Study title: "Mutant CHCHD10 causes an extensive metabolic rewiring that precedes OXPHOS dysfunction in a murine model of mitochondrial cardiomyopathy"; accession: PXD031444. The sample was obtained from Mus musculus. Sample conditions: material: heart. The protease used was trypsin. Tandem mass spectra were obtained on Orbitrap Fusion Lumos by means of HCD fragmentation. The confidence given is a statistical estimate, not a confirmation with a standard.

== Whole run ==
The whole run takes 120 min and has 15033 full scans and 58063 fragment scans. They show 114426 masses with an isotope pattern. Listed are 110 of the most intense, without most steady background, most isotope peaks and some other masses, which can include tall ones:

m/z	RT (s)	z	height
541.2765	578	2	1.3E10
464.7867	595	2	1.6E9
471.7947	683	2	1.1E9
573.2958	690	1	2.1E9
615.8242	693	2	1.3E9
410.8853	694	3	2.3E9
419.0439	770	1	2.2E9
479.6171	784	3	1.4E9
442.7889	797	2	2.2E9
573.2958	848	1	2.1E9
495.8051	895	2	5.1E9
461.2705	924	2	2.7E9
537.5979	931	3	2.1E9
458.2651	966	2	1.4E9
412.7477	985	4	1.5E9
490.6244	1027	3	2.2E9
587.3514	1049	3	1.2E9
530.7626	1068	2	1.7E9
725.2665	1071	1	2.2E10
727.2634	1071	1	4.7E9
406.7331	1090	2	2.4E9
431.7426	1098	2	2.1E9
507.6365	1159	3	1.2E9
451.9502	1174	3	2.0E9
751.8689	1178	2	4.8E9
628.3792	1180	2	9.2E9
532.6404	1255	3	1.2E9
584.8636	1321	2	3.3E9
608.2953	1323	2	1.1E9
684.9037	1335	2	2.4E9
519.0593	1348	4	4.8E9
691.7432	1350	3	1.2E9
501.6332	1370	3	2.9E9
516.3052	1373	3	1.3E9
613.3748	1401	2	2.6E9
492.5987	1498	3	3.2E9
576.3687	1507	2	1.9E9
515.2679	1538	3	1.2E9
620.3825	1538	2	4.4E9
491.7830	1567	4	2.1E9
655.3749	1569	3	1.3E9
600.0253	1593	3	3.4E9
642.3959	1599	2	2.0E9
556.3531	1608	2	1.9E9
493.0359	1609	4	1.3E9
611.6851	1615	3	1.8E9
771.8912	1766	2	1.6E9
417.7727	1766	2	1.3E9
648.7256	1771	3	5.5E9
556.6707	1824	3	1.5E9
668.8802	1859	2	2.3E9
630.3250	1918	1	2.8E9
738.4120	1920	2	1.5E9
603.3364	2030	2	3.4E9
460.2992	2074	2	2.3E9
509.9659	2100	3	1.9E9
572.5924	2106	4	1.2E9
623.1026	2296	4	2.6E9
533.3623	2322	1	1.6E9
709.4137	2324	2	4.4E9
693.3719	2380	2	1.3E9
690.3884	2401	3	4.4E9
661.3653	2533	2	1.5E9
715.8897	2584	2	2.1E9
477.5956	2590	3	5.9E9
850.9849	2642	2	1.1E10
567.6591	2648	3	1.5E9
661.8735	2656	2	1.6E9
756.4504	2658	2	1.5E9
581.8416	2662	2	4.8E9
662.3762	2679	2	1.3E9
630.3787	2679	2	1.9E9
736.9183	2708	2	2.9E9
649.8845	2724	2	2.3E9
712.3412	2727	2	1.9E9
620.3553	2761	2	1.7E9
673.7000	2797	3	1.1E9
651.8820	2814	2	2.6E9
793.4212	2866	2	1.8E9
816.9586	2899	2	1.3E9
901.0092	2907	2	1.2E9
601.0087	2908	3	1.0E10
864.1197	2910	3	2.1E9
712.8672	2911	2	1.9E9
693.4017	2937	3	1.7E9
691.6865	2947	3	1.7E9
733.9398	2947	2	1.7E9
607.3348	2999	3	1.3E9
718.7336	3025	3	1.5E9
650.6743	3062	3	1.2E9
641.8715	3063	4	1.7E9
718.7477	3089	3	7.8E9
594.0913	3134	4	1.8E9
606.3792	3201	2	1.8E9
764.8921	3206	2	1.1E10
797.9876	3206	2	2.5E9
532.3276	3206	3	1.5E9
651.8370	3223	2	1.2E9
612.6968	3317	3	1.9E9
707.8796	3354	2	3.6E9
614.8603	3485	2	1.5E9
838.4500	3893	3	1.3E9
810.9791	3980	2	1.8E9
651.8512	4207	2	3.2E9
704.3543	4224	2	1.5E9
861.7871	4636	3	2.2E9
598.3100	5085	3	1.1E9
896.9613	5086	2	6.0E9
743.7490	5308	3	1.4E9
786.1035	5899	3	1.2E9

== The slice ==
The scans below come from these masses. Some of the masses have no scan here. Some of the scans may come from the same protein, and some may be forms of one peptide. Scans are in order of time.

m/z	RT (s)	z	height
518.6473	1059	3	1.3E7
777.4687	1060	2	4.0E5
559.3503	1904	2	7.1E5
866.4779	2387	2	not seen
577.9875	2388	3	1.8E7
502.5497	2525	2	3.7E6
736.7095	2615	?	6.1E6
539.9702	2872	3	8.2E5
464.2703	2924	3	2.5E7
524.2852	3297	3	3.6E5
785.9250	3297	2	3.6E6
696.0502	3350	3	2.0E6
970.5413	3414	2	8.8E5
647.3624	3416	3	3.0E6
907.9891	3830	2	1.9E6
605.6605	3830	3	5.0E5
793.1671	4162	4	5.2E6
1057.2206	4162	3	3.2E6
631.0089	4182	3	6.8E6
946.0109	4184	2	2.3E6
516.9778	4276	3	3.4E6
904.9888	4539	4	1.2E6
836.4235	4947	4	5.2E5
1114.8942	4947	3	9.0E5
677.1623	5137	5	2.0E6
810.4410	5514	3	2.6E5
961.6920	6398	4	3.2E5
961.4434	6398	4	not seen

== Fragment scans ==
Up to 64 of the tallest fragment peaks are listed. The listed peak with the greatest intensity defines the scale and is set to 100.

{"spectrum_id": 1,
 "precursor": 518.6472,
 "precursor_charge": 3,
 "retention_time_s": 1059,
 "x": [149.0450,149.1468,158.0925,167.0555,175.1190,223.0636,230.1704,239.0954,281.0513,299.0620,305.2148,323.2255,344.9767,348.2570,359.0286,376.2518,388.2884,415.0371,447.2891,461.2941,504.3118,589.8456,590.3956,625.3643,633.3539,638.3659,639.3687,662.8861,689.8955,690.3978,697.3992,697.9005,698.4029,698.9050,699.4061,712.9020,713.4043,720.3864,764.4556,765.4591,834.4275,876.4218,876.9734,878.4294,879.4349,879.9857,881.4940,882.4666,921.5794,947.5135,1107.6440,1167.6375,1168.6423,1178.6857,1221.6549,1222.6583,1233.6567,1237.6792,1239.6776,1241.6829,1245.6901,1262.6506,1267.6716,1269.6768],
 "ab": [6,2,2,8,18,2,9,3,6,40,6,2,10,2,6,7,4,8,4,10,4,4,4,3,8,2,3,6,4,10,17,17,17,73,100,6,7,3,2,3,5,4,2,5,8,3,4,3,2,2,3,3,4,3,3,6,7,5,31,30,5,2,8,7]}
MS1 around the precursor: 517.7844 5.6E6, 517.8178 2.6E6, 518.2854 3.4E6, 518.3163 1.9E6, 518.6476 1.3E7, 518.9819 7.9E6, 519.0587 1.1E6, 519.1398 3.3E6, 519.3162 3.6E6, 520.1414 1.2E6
Peptide call: (tmtpro)-AAGESNLK(tmtpro)R 99%
Source protein: Aldehyde dehydrogenase X, mitochondrial (Aldh1b1, Q9CZS1)
Ions assigned: 175.1190 y1, 921.5794 y5, 461.2941 y5^2, 1107.6440 y7, 1178.6857 y8, 589.8456 y8^2, 376.2518 b1, 447.2891 b2, 504.3118 b3, 633.3539 b4, 720.3864 b5, 834.4275 b6, 947.5135 b7, 158.0925 y1-NH3, 590.3956 y2-NH3, 348.2570 a1, 305.2148 cleaved tag

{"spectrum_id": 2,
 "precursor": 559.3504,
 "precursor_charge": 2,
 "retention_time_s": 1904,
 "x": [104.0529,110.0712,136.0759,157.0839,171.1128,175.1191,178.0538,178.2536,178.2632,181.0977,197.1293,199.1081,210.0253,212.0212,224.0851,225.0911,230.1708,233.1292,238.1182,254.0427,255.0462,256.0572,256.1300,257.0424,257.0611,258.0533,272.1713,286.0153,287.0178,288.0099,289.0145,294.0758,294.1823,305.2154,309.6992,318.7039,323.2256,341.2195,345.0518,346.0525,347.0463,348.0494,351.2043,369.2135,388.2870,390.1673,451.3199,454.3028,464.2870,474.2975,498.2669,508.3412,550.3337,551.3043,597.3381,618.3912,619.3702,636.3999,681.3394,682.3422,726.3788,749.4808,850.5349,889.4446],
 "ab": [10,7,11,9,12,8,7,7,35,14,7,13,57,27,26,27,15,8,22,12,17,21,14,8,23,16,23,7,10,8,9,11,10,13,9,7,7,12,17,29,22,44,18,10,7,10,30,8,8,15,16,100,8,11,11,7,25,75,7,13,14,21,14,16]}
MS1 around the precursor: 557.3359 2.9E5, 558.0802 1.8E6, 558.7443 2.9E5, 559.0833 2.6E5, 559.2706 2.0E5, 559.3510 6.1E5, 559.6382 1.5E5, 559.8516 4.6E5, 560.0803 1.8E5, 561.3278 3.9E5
Peptide call: LGPTLQGK(tmtpro) 99%
Source protein: Glycogen debranching enzyme (Agl, F8VPN4)
Ions assigned: 451.3199 y1, 508.3412 y2, 636.3999 y3, 749.4808 y4, 850.5349 y5, 474.2975 y6^2, 171.1128 b2, 369.2135 b4, 618.3912 y3-H2O, 619.3702 y3-NH3, 351.2043 b4-H2O, 464.2870 b5-H2O, 341.2195 a4, 238.1182 internal GPT-H2O, 256.1300 internal GPT, 305.2154 cleaved tag

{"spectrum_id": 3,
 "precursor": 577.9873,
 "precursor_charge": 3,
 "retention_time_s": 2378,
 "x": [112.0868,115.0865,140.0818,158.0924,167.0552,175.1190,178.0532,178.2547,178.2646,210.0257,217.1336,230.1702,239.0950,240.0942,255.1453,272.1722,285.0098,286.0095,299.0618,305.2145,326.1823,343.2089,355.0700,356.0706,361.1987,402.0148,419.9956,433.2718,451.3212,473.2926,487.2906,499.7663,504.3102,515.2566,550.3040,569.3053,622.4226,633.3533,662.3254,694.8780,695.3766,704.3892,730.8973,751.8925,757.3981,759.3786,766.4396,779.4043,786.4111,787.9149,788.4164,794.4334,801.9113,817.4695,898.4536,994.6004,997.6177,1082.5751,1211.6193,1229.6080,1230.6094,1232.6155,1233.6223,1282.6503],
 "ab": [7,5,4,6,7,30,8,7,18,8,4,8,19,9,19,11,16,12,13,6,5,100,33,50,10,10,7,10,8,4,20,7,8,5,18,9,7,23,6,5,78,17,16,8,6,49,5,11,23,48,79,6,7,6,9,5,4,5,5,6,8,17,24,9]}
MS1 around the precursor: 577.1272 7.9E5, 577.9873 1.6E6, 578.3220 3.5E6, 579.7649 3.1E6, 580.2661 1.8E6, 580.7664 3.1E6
Peptide call: (tmtpro)-QAEALRPFGDAPR 99%
Source protein: Glypican-1 (Gpc1, Q9QZF2)
Ions assigned: 175.1190 y1, 272.1722 y2, 343.2089 y3, 515.2566 y5, 662.3254 y6, 759.3786 y7, 550.3040 y10^2, 433.2718 b1, 504.3102 b2, 633.3533 b3, 704.3892 b4, 817.4695 b5, 487.2906 b6^2, 695.3766 b10^2, 730.8973 b11^2, 158.0924 y1-NH3, 255.1453 y2-NH3, 326.1823 y3-NH3, 898.4536 y8-NH3, 1082.5751 y10-NH3, 1211.6193 y11-NH3, 1282.6503 y12-NH3, 112.0868 imm. R-NH3, 305.2145 cleaved tag

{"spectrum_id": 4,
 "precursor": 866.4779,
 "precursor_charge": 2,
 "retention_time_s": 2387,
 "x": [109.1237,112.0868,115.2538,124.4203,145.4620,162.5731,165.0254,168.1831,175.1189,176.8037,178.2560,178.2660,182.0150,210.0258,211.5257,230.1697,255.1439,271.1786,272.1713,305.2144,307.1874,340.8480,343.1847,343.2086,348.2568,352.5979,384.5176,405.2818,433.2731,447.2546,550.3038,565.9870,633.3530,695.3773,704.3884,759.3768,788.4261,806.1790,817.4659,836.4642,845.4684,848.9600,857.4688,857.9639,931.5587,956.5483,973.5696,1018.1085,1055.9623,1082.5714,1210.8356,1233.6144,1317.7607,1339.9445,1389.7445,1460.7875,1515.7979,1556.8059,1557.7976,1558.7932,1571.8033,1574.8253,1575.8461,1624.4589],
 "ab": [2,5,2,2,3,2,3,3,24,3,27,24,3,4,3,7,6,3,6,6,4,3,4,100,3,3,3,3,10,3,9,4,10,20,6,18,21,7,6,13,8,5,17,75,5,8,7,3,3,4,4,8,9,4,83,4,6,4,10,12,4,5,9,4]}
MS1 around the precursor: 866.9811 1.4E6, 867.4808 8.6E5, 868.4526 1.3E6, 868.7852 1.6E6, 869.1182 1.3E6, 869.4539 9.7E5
Same neutral mass as scan 3, at another charge and at about the same time. Recurring here: scan 3's b4, b5, b10^2, y1, y2, y3, y7 and y10^2.
Peptide call: (tmtpro)-QAEALRPFGDAPR 99%
Source protein: Glypican-1 (Gpc1, Q9QZF2)
Ions assigned: 175.1189 y1, 272.1713 y2, 343.2086 y3, 759.3768 y7, 550.3038 y10^2, 433.2731 b1, 633.3530 b3, 704.3884 b4, 817.4659 b5, 973.5696 b6, 1389.7445 b10, 695.3773 b10^2, 1460.7875 b11, 255.1439 y2-NH3, 1082.5714 y10-NH3, 956.5483 b6-NH3, 405.2818 a1, 857.4688 parent-H2O^2, 857.9639 parent-NH3^2, 112.0868 imm. R-NH3, 305.2144 cleaved tag

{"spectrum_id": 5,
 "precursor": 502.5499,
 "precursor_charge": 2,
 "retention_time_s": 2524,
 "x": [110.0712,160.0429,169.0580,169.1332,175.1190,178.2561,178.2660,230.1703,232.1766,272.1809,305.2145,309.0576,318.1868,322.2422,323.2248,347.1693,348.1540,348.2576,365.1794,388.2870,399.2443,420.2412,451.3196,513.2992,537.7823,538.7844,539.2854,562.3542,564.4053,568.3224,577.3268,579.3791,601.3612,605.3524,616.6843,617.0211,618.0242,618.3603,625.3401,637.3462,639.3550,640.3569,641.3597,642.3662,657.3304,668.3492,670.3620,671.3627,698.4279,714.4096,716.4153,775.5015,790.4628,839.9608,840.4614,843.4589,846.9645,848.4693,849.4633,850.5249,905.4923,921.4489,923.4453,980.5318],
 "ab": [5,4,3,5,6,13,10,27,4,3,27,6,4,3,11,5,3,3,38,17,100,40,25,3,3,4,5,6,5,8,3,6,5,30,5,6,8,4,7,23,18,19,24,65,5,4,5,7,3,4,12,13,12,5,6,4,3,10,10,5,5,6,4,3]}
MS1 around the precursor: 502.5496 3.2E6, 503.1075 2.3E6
Peptide call: unknown

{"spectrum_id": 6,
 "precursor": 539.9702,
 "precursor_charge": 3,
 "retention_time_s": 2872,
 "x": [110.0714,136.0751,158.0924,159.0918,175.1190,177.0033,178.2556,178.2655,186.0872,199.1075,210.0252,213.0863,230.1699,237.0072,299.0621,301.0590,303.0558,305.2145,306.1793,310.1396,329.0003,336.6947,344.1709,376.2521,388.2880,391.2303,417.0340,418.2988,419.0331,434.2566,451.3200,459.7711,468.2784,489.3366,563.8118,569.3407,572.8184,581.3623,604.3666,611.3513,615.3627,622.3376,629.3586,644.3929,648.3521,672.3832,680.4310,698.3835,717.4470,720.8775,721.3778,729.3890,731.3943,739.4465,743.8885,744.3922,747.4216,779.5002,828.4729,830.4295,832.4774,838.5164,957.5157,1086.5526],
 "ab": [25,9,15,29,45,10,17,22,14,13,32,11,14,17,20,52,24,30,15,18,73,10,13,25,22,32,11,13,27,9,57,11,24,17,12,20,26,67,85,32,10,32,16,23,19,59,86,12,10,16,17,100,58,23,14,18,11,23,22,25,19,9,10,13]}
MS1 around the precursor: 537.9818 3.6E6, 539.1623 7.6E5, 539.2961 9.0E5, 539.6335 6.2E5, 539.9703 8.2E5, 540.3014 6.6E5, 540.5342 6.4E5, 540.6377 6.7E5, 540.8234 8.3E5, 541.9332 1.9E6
Peptide call: (tmtpro)-AREEGVPTLWR 90%
Source protein: Mitochondrial 2-oxoglutarate/malate carrier protein (Slc25a11, Q9CR62)
Ions assigned: 175.1190 y1, 672.3832 y5, 336.6947 y5^2, 828.4729 y7, 957.5157 y8, 1086.5526 y9, 376.2521 b1, 572.8184 b8^2, 629.3586 b9^2, 158.0924 y1-NH3, 344.1709 y2-NH3, 830.4295 b5-NH3, 563.8118 b8-H2O^2, 159.0918 imm. W, 305.2145 cleaved tag
Likely also present: (tmtpro)-ALDLDSSC(cam)K(tmtpro), 3+, precursor 539.63. Ions: 451.3200 y1, 489.3366 b2, 604.3666 b3, 611.3513 y2, 698.3835 y3, 717.4470 b4, 832.4774 b5

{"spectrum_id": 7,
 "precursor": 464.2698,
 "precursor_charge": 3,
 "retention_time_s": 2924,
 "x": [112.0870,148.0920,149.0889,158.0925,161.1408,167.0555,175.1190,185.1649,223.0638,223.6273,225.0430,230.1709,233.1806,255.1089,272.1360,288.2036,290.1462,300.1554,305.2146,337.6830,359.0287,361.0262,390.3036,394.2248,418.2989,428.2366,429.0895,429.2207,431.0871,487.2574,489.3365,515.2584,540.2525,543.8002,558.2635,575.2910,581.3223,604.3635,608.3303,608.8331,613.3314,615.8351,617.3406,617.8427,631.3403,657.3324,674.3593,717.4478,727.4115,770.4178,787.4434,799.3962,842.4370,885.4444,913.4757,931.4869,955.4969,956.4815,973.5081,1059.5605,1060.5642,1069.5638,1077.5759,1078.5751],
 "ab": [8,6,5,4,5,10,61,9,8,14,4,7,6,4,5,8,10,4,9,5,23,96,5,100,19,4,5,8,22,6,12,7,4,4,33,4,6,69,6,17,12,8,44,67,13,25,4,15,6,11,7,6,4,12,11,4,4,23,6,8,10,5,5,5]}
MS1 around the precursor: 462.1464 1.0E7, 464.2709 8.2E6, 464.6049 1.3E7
Peptide call: (tmtpro)-LADLVERDR 99%
Source protein: Aldehyde dehydrogenase X, mitochondrial (Aldh1b1, Q9CZS1) (or a close relative)
Ions assigned: 175.1190 y1, 290.1462 y2, 223.6273 y3^2, 575.2910 y4, 674.3593 y5, 337.6830 y5^2, 787.4434 y6, 394.2248 y6^2, 973.5081 y8, 487.2574 y8^2, 418.2989 b1, 489.3365 b2, 604.3635 b3, 717.4478 b4, 158.0925 y1-NH3, 272.1360 y2-H2O, 428.2366 y3-H2O, 429.2207 y3-NH3, 558.2635 y4-NH3, 657.3324 y5-NH3, 770.4178 y6-NH3, 885.4444 y7-NH3, 955.4969 y8-H2O, 956.4815 y8-NH3, 390.3036 a1, 300.1554 internal ADL, 112.0870 imm. R-NH3, 305.2146 cleaved tag

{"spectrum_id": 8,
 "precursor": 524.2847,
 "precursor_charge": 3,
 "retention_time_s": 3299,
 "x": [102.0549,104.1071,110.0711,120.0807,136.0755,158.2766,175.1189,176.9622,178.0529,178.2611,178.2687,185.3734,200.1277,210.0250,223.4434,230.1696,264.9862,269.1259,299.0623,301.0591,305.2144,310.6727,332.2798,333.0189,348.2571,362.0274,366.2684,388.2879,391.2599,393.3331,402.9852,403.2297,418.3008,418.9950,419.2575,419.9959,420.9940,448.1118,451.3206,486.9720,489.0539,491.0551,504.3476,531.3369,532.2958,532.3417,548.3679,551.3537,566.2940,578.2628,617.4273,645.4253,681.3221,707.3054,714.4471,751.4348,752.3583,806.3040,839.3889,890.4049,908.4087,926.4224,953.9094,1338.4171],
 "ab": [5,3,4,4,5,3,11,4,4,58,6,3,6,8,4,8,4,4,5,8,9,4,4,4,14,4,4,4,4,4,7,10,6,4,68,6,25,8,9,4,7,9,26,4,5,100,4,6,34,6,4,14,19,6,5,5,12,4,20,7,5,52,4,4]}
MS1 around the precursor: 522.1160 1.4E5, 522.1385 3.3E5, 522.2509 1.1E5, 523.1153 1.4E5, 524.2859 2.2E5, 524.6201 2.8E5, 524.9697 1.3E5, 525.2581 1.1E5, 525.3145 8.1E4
Peptide call: (tmtpro)-NILSSADYVER 99%
Source protein: Syntaxin-4 (Stx4, P70452)
Ions assigned: 175.1189 y1, 403.2297 y3, 566.2940 y4, 681.3221 y5, 752.3583 y6, 839.3889 y7, 926.4224 y8, 419.2575 b1, 532.3417 b2, 645.4253 b3, 908.4087 y8-H2O, 714.4471 b4-H2O, 391.2599 a1, 504.3476 a2, 617.4273 a3, 102.0549 imm. E, 136.0755 imm. Y, 305.2144 cleaved tag

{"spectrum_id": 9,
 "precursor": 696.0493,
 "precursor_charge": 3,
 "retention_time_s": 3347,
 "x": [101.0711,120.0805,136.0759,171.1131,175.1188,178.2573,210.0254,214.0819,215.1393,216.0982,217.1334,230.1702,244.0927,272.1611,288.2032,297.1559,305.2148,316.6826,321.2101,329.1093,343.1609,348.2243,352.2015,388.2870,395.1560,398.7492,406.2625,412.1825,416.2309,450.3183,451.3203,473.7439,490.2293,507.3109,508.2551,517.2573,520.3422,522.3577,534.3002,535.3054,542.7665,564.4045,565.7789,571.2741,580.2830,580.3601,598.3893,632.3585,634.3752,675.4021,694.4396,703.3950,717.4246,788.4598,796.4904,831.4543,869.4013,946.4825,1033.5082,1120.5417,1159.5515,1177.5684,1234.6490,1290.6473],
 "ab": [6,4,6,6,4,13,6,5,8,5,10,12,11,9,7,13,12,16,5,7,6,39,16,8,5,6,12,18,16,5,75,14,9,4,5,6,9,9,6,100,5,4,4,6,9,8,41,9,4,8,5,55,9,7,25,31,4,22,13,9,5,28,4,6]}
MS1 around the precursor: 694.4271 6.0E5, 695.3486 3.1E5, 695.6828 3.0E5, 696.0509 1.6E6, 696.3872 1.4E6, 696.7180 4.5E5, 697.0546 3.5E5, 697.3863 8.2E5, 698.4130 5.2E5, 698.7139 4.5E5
Peptide call: (tmtpro)-TEPAQDSSGLTPFK(tmtpro) 99%
Source protein: WASH complex subunit 2 (Washc2, Q6PGL7)
Ions assigned: 451.3203 y1, 598.3893 y2, 348.2243 y3^2, 796.4904 y4, 398.7492 y4^2, 406.2625 b1, 535.3054 b2, 632.3585 b3, 703.3950 b4, 831.4543 b5, 946.4825 b6, 1033.5082 b7, 1120.5417 b8, 1177.5684 b9, 1290.6473 b10, 1159.5515 b9-H2O, 507.3109 a2, 675.4021 a4, 171.1131 internal GL, 215.1393 internal LT, 216.0982 internal QD-CO, 244.0927 internal QD, 272.1611 internal GLT, 297.1559 internal PAQ, 412.1825 internal PAQD, 101.0711 imm. Q, 120.0805 imm. F, 305.2148 cleaved tag

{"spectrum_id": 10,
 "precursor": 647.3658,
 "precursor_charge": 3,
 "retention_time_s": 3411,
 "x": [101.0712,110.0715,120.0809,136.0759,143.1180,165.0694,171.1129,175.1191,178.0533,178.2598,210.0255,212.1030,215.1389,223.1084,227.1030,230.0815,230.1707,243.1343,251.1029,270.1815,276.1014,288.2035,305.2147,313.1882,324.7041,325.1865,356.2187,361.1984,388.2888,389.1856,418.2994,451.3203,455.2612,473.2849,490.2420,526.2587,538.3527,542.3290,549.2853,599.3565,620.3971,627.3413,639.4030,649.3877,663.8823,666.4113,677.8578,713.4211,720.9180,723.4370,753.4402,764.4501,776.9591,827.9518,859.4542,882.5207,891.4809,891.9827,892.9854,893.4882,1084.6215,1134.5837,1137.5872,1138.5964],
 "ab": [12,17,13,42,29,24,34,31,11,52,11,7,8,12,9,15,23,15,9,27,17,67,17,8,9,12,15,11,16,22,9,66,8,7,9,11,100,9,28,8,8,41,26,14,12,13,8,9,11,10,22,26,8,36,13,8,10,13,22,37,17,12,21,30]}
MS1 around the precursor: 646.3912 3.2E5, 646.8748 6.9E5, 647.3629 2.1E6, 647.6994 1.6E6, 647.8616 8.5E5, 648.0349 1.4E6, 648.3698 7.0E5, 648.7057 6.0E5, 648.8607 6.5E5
Peptide call: AVVVNAAQLASYSQSK(tmtpro) 85%
Source protein: Mitochondrial 2-oxoglutarate/malate carrier protein (Slc25a11, Q9CR62)
Ions assigned: 451.3203 y1, 538.3527 y2, 666.4113 y3, 171.1129 b2, 270.1815 b3, 649.3877 y3-NH3, 324.7041 y3-H2O^2, 143.1180 a2, 313.1882 internal VVN, 101.0712 imm. Q, 136.0759 imm. Y, 305.2147 cleaved tag

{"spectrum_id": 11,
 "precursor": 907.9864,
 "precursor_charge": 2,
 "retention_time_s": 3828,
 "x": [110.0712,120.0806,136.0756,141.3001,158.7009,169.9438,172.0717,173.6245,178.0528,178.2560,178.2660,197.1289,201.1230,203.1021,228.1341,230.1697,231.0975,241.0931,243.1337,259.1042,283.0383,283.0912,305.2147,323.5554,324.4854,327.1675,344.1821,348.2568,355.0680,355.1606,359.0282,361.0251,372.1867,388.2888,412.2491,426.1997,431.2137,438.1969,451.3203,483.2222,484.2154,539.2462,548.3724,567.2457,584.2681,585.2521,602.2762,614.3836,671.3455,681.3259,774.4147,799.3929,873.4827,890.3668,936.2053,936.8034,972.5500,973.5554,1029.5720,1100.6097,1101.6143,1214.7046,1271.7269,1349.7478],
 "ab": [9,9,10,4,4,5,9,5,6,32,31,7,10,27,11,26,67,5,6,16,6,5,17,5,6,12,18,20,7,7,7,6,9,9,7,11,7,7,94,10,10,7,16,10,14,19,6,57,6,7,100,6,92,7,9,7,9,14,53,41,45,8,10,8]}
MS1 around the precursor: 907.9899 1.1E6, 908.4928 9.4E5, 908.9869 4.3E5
Peptide call: TELSNGLAGVVC(cam)YK(tmtpro) 99%
Source protein: Complement factor I (Cfi, Q61129)
Ions assigned: 451.3203 y1, 614.3836 y2, 774.4147 y3, 873.4827 y4, 972.5500 y5, 1029.5720 y6, 1100.6097 y7, 231.0975 b2, 344.1821 b3, 431.2137 b4, 602.2762 b6, 584.2681 b6-H2O, 585.2521 b6-NH3, 203.1021 a2, 172.0717 internal NG, 201.1230 internal LS, 228.1341 internal AGV, 241.0931 internal SNG-H2O, 243.1337 internal EL, 259.1042 internal SNG, 372.1867 internal LSNG, 136.0756 imm. Y, 305.2147 cleaved tag, 1101.6143 y7 13C

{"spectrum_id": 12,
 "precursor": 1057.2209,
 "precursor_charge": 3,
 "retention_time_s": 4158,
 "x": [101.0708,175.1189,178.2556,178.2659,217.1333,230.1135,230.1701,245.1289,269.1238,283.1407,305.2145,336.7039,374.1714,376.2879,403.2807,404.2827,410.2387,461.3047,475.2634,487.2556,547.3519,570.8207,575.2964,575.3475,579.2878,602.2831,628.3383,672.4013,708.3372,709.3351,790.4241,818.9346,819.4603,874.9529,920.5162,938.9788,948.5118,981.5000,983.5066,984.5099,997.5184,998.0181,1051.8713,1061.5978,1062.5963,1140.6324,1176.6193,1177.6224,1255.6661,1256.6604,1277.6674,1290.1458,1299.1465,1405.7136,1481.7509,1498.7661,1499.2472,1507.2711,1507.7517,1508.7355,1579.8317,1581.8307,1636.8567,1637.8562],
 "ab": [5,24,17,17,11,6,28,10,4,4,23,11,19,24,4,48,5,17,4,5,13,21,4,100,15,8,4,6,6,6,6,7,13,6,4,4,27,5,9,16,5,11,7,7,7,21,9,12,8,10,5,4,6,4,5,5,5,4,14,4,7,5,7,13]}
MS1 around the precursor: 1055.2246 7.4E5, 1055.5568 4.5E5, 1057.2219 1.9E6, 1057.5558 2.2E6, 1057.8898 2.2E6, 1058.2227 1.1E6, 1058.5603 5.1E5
Peptide call: (tmtpro)-VGNPFELDTQQGPQVDK(tmtpro)EQFER 99%
Source protein: Aldehyde dehydrogenase X, mitochondrial (Aldh1b1, Q9CZS1)
Ions assigned: 175.1189 y1, 579.2878 y4, 708.3372 y5, 1140.6324 y6, 570.8207 y6^2, 1255.6661 y7, 628.3383 y7^2, 1579.8317 y10, 790.4241 y10^2, 1636.8567 y11, 818.9346 y11^2, 997.5184 y14^2, 404.2827 b1, 461.3047 b2, 575.3475 b3, 672.4013 b4, 819.4603 b5, 948.5118 b6, 1061.5978 b7, 1176.6193 b8, 1277.6674 b9, 1405.7136 b10, 376.2879 a1, 547.3519 a3, 920.5162 a6, 217.1333 internal PF-CO, 230.1135 internal TQ, 245.1289 internal PF, 269.1238 internal GNP, 283.1407 internal QGP, 374.1714 internal PFE, 487.2556 internal PFEL, 602.2831 internal PFELD, 101.0708 imm. Q, 305.2145 cleaved tag, 998.0181 y14^2 13C, 1062.5963 b7 13C, 1177.6224 b8 13C, 1256.6604 y7 13C, 1637.8562 y11 13C

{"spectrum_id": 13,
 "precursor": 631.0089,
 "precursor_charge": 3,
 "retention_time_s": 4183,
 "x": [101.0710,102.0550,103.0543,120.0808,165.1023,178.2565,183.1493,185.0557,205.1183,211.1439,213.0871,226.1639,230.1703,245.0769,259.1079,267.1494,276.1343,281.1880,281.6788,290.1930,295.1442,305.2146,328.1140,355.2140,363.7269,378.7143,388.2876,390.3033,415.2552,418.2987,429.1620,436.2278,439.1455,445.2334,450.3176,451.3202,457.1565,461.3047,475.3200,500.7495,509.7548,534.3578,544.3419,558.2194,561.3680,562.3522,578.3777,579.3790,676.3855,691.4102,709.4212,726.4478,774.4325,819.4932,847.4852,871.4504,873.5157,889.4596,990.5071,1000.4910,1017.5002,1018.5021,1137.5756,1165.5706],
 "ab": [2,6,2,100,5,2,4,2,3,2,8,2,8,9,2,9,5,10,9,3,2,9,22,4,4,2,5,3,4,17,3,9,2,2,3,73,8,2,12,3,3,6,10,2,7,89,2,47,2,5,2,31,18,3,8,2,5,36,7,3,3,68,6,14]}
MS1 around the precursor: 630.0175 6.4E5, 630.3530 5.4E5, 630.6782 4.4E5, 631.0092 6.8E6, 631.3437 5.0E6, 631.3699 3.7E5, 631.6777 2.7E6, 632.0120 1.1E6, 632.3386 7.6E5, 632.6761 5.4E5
Peptide call: (tmtpro)-LGSPDDEFFQK(tmtpro) 99%
Source protein: Syntaxin-4 (Stx4, P70452)
Ions assigned: 451.3202 y1, 226.1639 y1^2, 579.3790 y2, 290.1930 y2^2, 726.4478 y3, 363.7269 y3^2, 873.5157 y4, 418.2987 b1, 475.3200 b2, 562.3522 b3, 774.4325 b5, 889.4596 b6, 1018.5021 b7, 1165.5706 b8, 561.3680 y2-H2O, 281.6788 y2-NH3^2, 709.4212 y3-NH3, 355.2140 y3-NH3^2, 544.3419 b3-H2O, 871.4504 b6-H2O, 1000.4910 b7-H2O, 390.3033 a1, 534.3578 a3, 990.5071 a7, 1137.5756 a8, 213.0871 internal PD, 245.0769 internal DE, 267.1494 internal FF-CO, 276.1343 internal FQ, 295.1442 internal FF, 328.1140 internal PDD, 457.1565 internal PDDE, 101.0710 imm. Q, 102.0550 imm. E, 120.0808 imm. F, 305.2146 cleaved tag

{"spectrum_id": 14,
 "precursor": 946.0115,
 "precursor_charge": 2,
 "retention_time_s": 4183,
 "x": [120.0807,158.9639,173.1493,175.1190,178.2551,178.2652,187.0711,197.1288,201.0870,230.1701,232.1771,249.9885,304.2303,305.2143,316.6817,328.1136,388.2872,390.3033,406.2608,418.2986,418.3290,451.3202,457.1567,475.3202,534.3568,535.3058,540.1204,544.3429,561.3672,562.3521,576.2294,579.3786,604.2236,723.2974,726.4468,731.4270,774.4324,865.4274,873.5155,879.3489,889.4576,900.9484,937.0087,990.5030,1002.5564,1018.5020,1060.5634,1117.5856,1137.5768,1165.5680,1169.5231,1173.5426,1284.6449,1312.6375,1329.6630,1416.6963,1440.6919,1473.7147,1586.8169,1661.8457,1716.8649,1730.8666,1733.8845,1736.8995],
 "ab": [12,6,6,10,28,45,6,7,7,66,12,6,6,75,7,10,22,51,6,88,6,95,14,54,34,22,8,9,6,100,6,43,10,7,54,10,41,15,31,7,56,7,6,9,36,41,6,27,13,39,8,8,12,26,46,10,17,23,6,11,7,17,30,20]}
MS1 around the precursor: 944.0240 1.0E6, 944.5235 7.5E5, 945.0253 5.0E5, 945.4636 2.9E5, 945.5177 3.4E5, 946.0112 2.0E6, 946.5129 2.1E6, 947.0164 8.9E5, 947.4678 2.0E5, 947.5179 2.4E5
The same neutral mass as scan 13, in a different charge state and at about the same time. Shared peaks include scan 13's b5, b6, b7, b8, y1, y2, y3 and y4.
Peptide call: (tmtpro)-LGSPDDEFFQK(tmtpro) 99%
Source protein: Syntaxin-4 (Stx4, P70452)
Ions assigned: 451.3202 y1, 579.3786 y2, 726.4468 y3, 873.5155 y4, 1002.5564 y5, 1117.5856 y6, 1329.6630 y8, 1416.6963 y9, 1473.7147 y10, 418.2986 b1, 475.3202 b2, 562.3521 b3, 774.4324 b5, 889.4576 b6, 1018.5020 b7, 1165.5680 b8, 1312.6375 b9, 1440.6919 b10, 561.3672 y2-H2O, 544.3429 b3-H2O, 390.3033 a1, 534.3568 a3, 990.5030 a7, 1137.5768 a8, 1284.6449 a9, 937.0087 parent-H2O^2, 328.1136 internal PDD, 457.1567 internal PDDE, 604.2236 internal PDDEF, 120.0807 imm. F, 305.2143 cleaved tag

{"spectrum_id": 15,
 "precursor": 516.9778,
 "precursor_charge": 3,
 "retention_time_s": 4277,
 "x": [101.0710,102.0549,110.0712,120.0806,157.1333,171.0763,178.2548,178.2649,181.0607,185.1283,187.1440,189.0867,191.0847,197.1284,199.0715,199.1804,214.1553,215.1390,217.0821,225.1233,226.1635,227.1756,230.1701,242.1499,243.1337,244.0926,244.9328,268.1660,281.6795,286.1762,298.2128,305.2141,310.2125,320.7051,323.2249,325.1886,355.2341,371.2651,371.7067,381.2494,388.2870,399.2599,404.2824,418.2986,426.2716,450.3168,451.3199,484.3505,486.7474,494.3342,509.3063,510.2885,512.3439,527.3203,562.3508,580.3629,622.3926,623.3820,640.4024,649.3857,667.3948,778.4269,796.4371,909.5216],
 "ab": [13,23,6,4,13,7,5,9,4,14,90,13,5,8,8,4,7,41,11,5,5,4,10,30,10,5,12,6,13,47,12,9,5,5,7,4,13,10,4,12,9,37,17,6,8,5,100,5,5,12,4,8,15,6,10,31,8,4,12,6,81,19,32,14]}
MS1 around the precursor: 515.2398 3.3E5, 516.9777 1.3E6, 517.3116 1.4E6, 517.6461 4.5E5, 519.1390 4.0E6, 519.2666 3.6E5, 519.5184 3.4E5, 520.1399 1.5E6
Peptide call: none found

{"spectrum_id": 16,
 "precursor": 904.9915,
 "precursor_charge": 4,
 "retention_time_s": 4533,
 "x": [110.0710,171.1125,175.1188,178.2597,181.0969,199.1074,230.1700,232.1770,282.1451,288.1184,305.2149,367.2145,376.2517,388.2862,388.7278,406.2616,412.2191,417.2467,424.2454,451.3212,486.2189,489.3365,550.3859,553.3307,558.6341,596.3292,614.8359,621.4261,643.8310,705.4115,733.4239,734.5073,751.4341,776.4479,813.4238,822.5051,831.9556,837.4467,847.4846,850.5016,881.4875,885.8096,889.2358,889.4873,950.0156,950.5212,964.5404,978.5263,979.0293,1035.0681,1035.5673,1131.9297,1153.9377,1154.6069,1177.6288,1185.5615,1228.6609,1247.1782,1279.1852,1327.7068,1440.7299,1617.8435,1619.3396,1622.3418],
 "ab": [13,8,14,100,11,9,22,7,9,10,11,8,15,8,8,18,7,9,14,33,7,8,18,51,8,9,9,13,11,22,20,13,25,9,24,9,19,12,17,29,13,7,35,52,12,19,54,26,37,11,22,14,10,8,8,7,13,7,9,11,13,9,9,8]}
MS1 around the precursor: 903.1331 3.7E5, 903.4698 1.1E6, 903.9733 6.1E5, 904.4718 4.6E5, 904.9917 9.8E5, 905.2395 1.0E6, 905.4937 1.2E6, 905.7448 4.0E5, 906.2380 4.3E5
Peptide call: (tmtpro)-TFPTVNPTTGEVIGHVAEGDRADVDLAVK(tmtpro) 99%
Source protein: Aldehyde dehydrogenase X, mitochondrial (Aldh1b1, Q9CZS1)
Ions assigned: 451.3212 y1, 550.3859 y2, 621.4261 y3, 734.5073 y4, 831.9556 y13^2, 881.4875 y14^2, 950.0156 y15^2, 978.5263 y16^2, 1035.0681 y17^2, 1177.6288 y20^2, 406.2616 b1, 553.3307 b2, 751.4341 b4, 850.5016 b5, 964.5404 b6, 733.4239 b4-H2O, 822.5051 a5, 288.1184 internal TGE, 412.2191 internal PTVN, 486.2189 internal PTTGE, 110.0710 imm. H, 305.2149 cleaved tag, 950.5212 y15^2 13C, 979.0293 y16^2 13C, 1035.5673 y17^2 13C
Likely also present: (tmtpro)-AITDAAM(ox)MAEELK(tmtpro)K(tmtpro)EQDTSAHLER, 4+, precursor 904.98. Ions: 175.1188 y1, 417.2467 y3, 489.3365 b2, 705.4115 b4, 776.4479 b5, 813.4238 y7, 847.4846 b6, 1617.8435 y11

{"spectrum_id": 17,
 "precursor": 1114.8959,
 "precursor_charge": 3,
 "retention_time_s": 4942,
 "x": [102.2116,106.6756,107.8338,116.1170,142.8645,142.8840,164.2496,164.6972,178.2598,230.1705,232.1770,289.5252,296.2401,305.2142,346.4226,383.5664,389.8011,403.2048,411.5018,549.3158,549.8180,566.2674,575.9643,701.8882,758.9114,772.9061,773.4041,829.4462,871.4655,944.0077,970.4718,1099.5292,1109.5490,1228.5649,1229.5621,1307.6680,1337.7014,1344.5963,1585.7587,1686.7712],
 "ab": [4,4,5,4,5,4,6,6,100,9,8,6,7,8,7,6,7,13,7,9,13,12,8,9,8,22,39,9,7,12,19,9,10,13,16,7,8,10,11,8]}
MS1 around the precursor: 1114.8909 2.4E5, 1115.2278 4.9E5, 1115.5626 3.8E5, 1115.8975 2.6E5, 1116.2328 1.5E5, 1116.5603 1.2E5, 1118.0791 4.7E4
Peptide call: (tmtpro)-NMK(tmtpro)DEGFNITAGIDEETGFVYGGNR 90%
Source protein: Glycogen debranching enzyme (Agl, F8VPN4)
Ions assigned: 403.2048 y4, 566.2674 y5, 970.4718 y9, 1099.5292 y10, 1228.5649 y11, 549.3158 b4^2, 772.9061 b8^2, 829.4462 b9^2, 944.0077 b12^2, 871.4655 b10-NH3^2, 305.2142 cleaved tag, 773.4041 b8^2 13C, 1229.5621 y11 13C

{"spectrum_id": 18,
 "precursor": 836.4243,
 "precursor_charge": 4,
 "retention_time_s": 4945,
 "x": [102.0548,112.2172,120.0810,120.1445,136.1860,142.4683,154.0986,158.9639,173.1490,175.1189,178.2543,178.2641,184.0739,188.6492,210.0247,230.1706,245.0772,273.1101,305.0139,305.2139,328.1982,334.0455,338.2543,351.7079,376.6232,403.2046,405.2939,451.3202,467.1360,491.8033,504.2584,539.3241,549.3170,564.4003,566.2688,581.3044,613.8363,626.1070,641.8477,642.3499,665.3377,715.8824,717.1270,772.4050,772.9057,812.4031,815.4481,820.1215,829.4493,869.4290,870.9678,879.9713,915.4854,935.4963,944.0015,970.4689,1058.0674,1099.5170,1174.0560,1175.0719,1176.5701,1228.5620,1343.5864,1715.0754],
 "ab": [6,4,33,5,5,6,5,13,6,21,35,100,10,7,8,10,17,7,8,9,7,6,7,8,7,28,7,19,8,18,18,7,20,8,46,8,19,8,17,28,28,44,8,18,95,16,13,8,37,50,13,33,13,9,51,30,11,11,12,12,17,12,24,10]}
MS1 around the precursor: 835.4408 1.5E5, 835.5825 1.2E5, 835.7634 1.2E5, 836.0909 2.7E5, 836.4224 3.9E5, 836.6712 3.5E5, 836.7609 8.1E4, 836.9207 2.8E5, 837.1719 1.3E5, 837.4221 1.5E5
Same neutral mass as scan 17, in a different charge state and at about the same time. Shared peaks include scan 17's b8^2, b9^2, b12^2, y4, y5, y9, y10 and y11.
Peptide call: (tmtpro)-NMK(tmtpro)DEGFNITAGIDEETGFVYGGNR 99%
Source protein: Glycogen debranching enzyme (Agl, F8VPN4)
Ions assigned: 175.1189 y1, 403.2046 y4, 566.2688 y5, 665.3377 y6, 812.4031 y7, 869.4290 y8, 970.4689 y9, 1099.5170 y10, 1228.5620 y11, 1343.5864 y12, 491.8033 b3^2, 549.3170 b4^2, 613.8363 b5^2, 642.3499 b6^2, 715.8824 b7^2, 772.9057 b8^2, 829.4493 b9^2, 879.9713 b10^2, 915.4854 b11^2, 944.0015 b12^2, 870.9678 b10-H2O^2, 245.0772 internal DE, 102.0548 imm. E, 120.0810 imm. F, 305.2139 cleaved tag

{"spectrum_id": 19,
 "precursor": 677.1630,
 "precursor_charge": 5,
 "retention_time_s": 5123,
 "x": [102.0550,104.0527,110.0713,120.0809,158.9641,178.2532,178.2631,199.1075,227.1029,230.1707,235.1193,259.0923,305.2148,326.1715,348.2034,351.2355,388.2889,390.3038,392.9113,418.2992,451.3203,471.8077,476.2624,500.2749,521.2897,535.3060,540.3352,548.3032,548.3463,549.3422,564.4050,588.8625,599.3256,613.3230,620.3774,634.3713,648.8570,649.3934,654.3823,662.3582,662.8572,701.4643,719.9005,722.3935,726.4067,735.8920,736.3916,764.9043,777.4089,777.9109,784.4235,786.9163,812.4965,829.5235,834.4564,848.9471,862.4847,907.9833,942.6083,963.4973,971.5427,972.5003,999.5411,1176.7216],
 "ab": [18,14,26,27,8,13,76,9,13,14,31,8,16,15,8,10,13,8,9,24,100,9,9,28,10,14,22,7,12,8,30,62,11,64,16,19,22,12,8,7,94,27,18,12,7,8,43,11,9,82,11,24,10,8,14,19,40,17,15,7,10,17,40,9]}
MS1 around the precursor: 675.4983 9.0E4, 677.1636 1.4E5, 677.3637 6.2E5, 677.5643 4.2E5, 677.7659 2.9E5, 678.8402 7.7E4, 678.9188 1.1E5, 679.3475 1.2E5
Peptide call: (tmtpro)-TEVVEHPEVFTIEEMMPHIQHLK(tmtpro) 99%
Source protein: Prolyl-tRNA synthetase associated domain-containing protein 1 (Prorsd1, Q9D820)
Ions assigned: 451.3203 y1, 564.4050 y2, 701.4643 y3, 351.2355 y3^2, 829.5235 y4, 942.6083 y5, 471.8077 y5^2, 540.3352 y6^2, 1176.7216 y7, 588.8625 y7^2, 392.9113 y7^3, 654.3823 y8^2, 719.9005 y9^2, 784.4235 y10^2, 848.9471 y11^2, 535.3060 b2, 634.3713 b3, 862.4847 b5, 999.5411 b6, 500.2749 b6^2, 613.3230 b8^2, 662.8572 b9^2, 736.3916 b10^2, 786.9163 b11^2, 907.9833 b13^2, 972.5003 b14^2, 812.4965 y4-NH3, 777.9109 b11-H2O^2, 834.4564 b12-H2O^2, 963.4973 b14-H2O^2, 971.5427 a6, 199.1075 internal PE-CO, 227.1029 internal PE, 235.1193 internal HP, 259.0923 internal EE, 326.1715 internal PEV, 348.2034 internal PHI, 476.2624 internal PHIQ, 726.4067 internal PHIQHL, 102.0550 imm. E, 104.0527 imm. M, 110.0713 imm. H, 120.0809 imm. F, 305.2148 cleaved tag

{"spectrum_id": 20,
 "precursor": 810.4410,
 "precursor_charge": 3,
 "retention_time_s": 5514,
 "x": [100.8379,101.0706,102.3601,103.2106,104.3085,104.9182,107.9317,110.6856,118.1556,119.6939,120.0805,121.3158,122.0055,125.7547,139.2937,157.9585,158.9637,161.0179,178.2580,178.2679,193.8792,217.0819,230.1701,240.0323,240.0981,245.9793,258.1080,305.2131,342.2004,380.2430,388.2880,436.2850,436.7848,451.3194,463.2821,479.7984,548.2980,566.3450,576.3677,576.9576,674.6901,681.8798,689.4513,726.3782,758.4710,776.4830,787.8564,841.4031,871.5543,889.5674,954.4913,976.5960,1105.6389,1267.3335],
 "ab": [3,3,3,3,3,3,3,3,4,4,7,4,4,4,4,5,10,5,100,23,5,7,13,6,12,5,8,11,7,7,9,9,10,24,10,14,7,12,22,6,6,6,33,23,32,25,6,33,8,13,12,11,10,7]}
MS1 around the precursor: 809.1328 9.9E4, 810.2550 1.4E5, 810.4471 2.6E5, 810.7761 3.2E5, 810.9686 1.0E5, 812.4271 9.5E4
Peptide call: (tmtpro)-GTLLSLSEQELLDC(cam)DK(tmtpro) 99%
Source protein: Cathepsin F (Ctsf, Q9R013)
Ions assigned: 451.3194 y1, 566.3450 y2, 726.3782 y3, 841.4031 y4, 954.4913 y5, 463.2821 b2, 576.3677 b3, 689.4513 b4, 776.4830 b5, 889.5674 b6, 976.5960 b7, 1105.6389 b8, 758.4710 b5-H2O, 871.5543 b6-H2O, 217.0819 internal SE, 240.0981 internal EQ-H2O, 258.1080 internal EQ, 342.2004 internal LLD, 101.0706 imm. Q, 305.2131 cleaved tag

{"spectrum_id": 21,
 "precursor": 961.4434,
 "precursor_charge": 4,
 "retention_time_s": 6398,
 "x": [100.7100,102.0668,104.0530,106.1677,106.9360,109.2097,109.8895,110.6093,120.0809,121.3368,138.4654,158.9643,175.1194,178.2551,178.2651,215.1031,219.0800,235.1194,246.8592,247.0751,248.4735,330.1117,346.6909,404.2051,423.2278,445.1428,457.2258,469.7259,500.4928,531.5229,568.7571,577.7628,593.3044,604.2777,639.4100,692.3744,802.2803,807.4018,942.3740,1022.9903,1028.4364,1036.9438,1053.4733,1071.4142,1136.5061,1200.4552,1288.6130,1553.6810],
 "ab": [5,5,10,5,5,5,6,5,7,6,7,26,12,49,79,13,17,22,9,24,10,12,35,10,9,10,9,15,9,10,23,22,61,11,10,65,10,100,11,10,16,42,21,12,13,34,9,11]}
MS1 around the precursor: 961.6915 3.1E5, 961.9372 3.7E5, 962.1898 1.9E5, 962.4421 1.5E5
Peptide call: (tmtpro)-GC(cam)AVDMDTALATFIPHDNGPAAIEEC(cam)C(cam)NWFR 90%
Source protein: Glycogen debranching enzyme (Agl, F8VPN4)
Ions assigned: 175.1194 y1, 942.3740 y6, 1071.4142 y7, 1200.4552 y8, 1036.9438 y17^2, 593.3044 b3, 692.3744 b4, 807.4018 b5, 1053.4733 b7, 1028.4364 y17-NH3^2, 1136.5061 b8-H2O, 215.1031 internal VD, 219.0800 internal DM-CO, 235.1194 internal PH, 247.0751 internal DM, 104.0530 imm. M, 120.0809 imm. F

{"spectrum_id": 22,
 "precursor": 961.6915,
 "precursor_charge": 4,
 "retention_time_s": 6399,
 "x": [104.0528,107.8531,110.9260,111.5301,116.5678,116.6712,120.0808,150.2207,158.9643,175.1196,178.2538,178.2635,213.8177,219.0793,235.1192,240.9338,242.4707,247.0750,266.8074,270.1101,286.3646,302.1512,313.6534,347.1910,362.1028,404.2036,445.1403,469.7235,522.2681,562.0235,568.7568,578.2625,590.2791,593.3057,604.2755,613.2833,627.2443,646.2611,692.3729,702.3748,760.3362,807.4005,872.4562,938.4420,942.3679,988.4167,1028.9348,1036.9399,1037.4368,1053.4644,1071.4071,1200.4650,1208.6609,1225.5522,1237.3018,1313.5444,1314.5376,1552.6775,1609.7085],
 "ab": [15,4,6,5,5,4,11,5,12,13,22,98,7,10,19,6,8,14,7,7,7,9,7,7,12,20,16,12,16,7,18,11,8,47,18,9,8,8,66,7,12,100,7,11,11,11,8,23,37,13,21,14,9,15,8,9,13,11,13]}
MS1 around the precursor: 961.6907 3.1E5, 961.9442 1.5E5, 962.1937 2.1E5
Peptide call: (tmtpro)-GC(cam)AVDMDTALATFIPHDNGPAAIEEC(cam)C(cam)NWFR as its M+1 isotope 95%
Source protein: Glycogen debranching enzyme (Agl, F8VPN4)
Ions assigned: 175.1196 y1, 942.3679 y6, 1071.4071 y7, 1200.4650 y8, 1313.5444 y9, 1552.6775 y12, 1609.7085 y13, 988.4167 y16^2, 1036.9399 y17^2, 522.2681 b2, 593.3057 b3, 692.3729 b4, 807.4005 b5, 938.4420 b6, 1053.4644 b7, 1225.5522 b9, 219.0793 internal DM-CO, 235.1192 internal PH, 247.0750 internal DM, 362.1028 internal DMD, 104.0528 imm. M, 120.0808 imm. F, 1037.4368 y17^2 13C, 1314.5376 y9 13C

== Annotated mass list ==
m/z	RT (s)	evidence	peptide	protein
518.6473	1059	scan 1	(tmtpro)-AAGESNLK(tmtpro)R	Aldh1b1
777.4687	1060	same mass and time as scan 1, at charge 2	(tmtpro)-AAGESNLK(tmtpro)R	Aldh1b1
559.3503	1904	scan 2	LGPTLQGK(tmtpro)	Agl
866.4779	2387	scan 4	(tmtpro)-QAEALRPFGDAPR	Gpc1
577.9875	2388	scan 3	(tmtpro)-QAEALRPFGDAPR	Gpc1
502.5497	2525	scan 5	no label	-
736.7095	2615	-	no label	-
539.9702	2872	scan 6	(tmtpro)-AREEGVPTLWR	Slc25a11
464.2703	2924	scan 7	(tmtpro)-LADLVERDR	Aldh1b1 (or a close relative)
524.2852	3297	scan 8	(tmtpro)-NILSSADYVER	Stx4
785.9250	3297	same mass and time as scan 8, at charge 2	(tmtpro)-NILSSADYVER	Stx4
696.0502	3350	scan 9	(tmtpro)-TEPAQDSSGLTPFK(tmtpro)	Washc2
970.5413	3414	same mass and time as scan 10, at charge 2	AVVVNAAQLASYSQSK(tmtpro)	Slc25a11
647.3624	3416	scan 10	AVVVNAAQLASYSQSK(tmtpro)	Slc25a11
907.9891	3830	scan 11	TELSNGLAGVVC(cam)YK(tmtpro)	Cfi
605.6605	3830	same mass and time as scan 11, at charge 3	TELSNGLAGVVC(cam)YK(tmtpro)	Cfi
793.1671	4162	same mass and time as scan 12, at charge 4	(tmtpro)-VGNPFELDTQQGPQVDK(tmtpro)EQFER	Aldh1b1
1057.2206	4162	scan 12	(tmtpro)-VGNPFELDTQQGPQVDK(tmtpro)EQFER	Aldh1b1
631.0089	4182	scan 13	(tmtpro)-LGSPDDEFFQK(tmtpro)	Stx4
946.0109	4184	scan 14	(tmtpro)-LGSPDDEFFQK(tmtpro)	Stx4
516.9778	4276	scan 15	no label	-
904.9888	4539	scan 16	(tmtpro)-TFPTVNPTTGEVIGHVAEGDRADVDLAVK(tmtpro)	Aldh1b1
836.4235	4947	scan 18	(tmtpro)-NMK(tmtpro)DEGFNITAGIDEETGFVYGGNR	Agl
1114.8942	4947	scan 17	(tmtpro)-NMK(tmtpro)DEGFNITAGIDEETGFVYGGNR	Agl
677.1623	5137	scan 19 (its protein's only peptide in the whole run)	(tmtpro)-TEVVEHPEVFTIEEMMPHIQHLK(tmtpro)	Prorsd1 (rests on one peptide)
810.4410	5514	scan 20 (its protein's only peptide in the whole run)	(tmtpro)-GTLLSLSEQELLDC(cam)DK(tmtpro)	Ctsf (rests on one peptide)
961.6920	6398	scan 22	(tmtpro)-GC(cam)AVDMDTALATFIPHDNGPAAIEEC(cam)C(cam)NWFR as its M+1 isotope	Agl
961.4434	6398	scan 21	(tmtpro)-GC(cam)AVDMDTALATFIPHDNGPAAIEEC(cam)C(cam)NWFR	Agl

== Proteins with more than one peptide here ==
- Scans 1, 7, 12 and 16: 4 peptides of Aldehyde dehydrogenase X, mitochondrial (Aldh1b1, Q9CZS1). These scans cover residues 55-83, 110-118, 275-283 and 350-371 of its 519 residues. 1 of the peptides could also come from a close relative.
- Scans 2, 17, 18, 21 and 22: 3 peptides of Glycogen debranching enzyme (Agl, F8VPN4). These scans cover residues 35-42, 345-375 and 1229-1253 of its 1532 residues.
- Scans 6 and 10: 2 peptides of Mitochondrial 2-oxoglutarate/malate carrier protein (Slc25a11, Q9CR62). These scans cover residues 172-182 and 191-206 of its 314 residues.
- Scans 8, 13 and 14: 2 peptides of Syntaxin-4 (Stx4, P70452). These scans cover residues 34-44 and 244-254 of its 298 residues.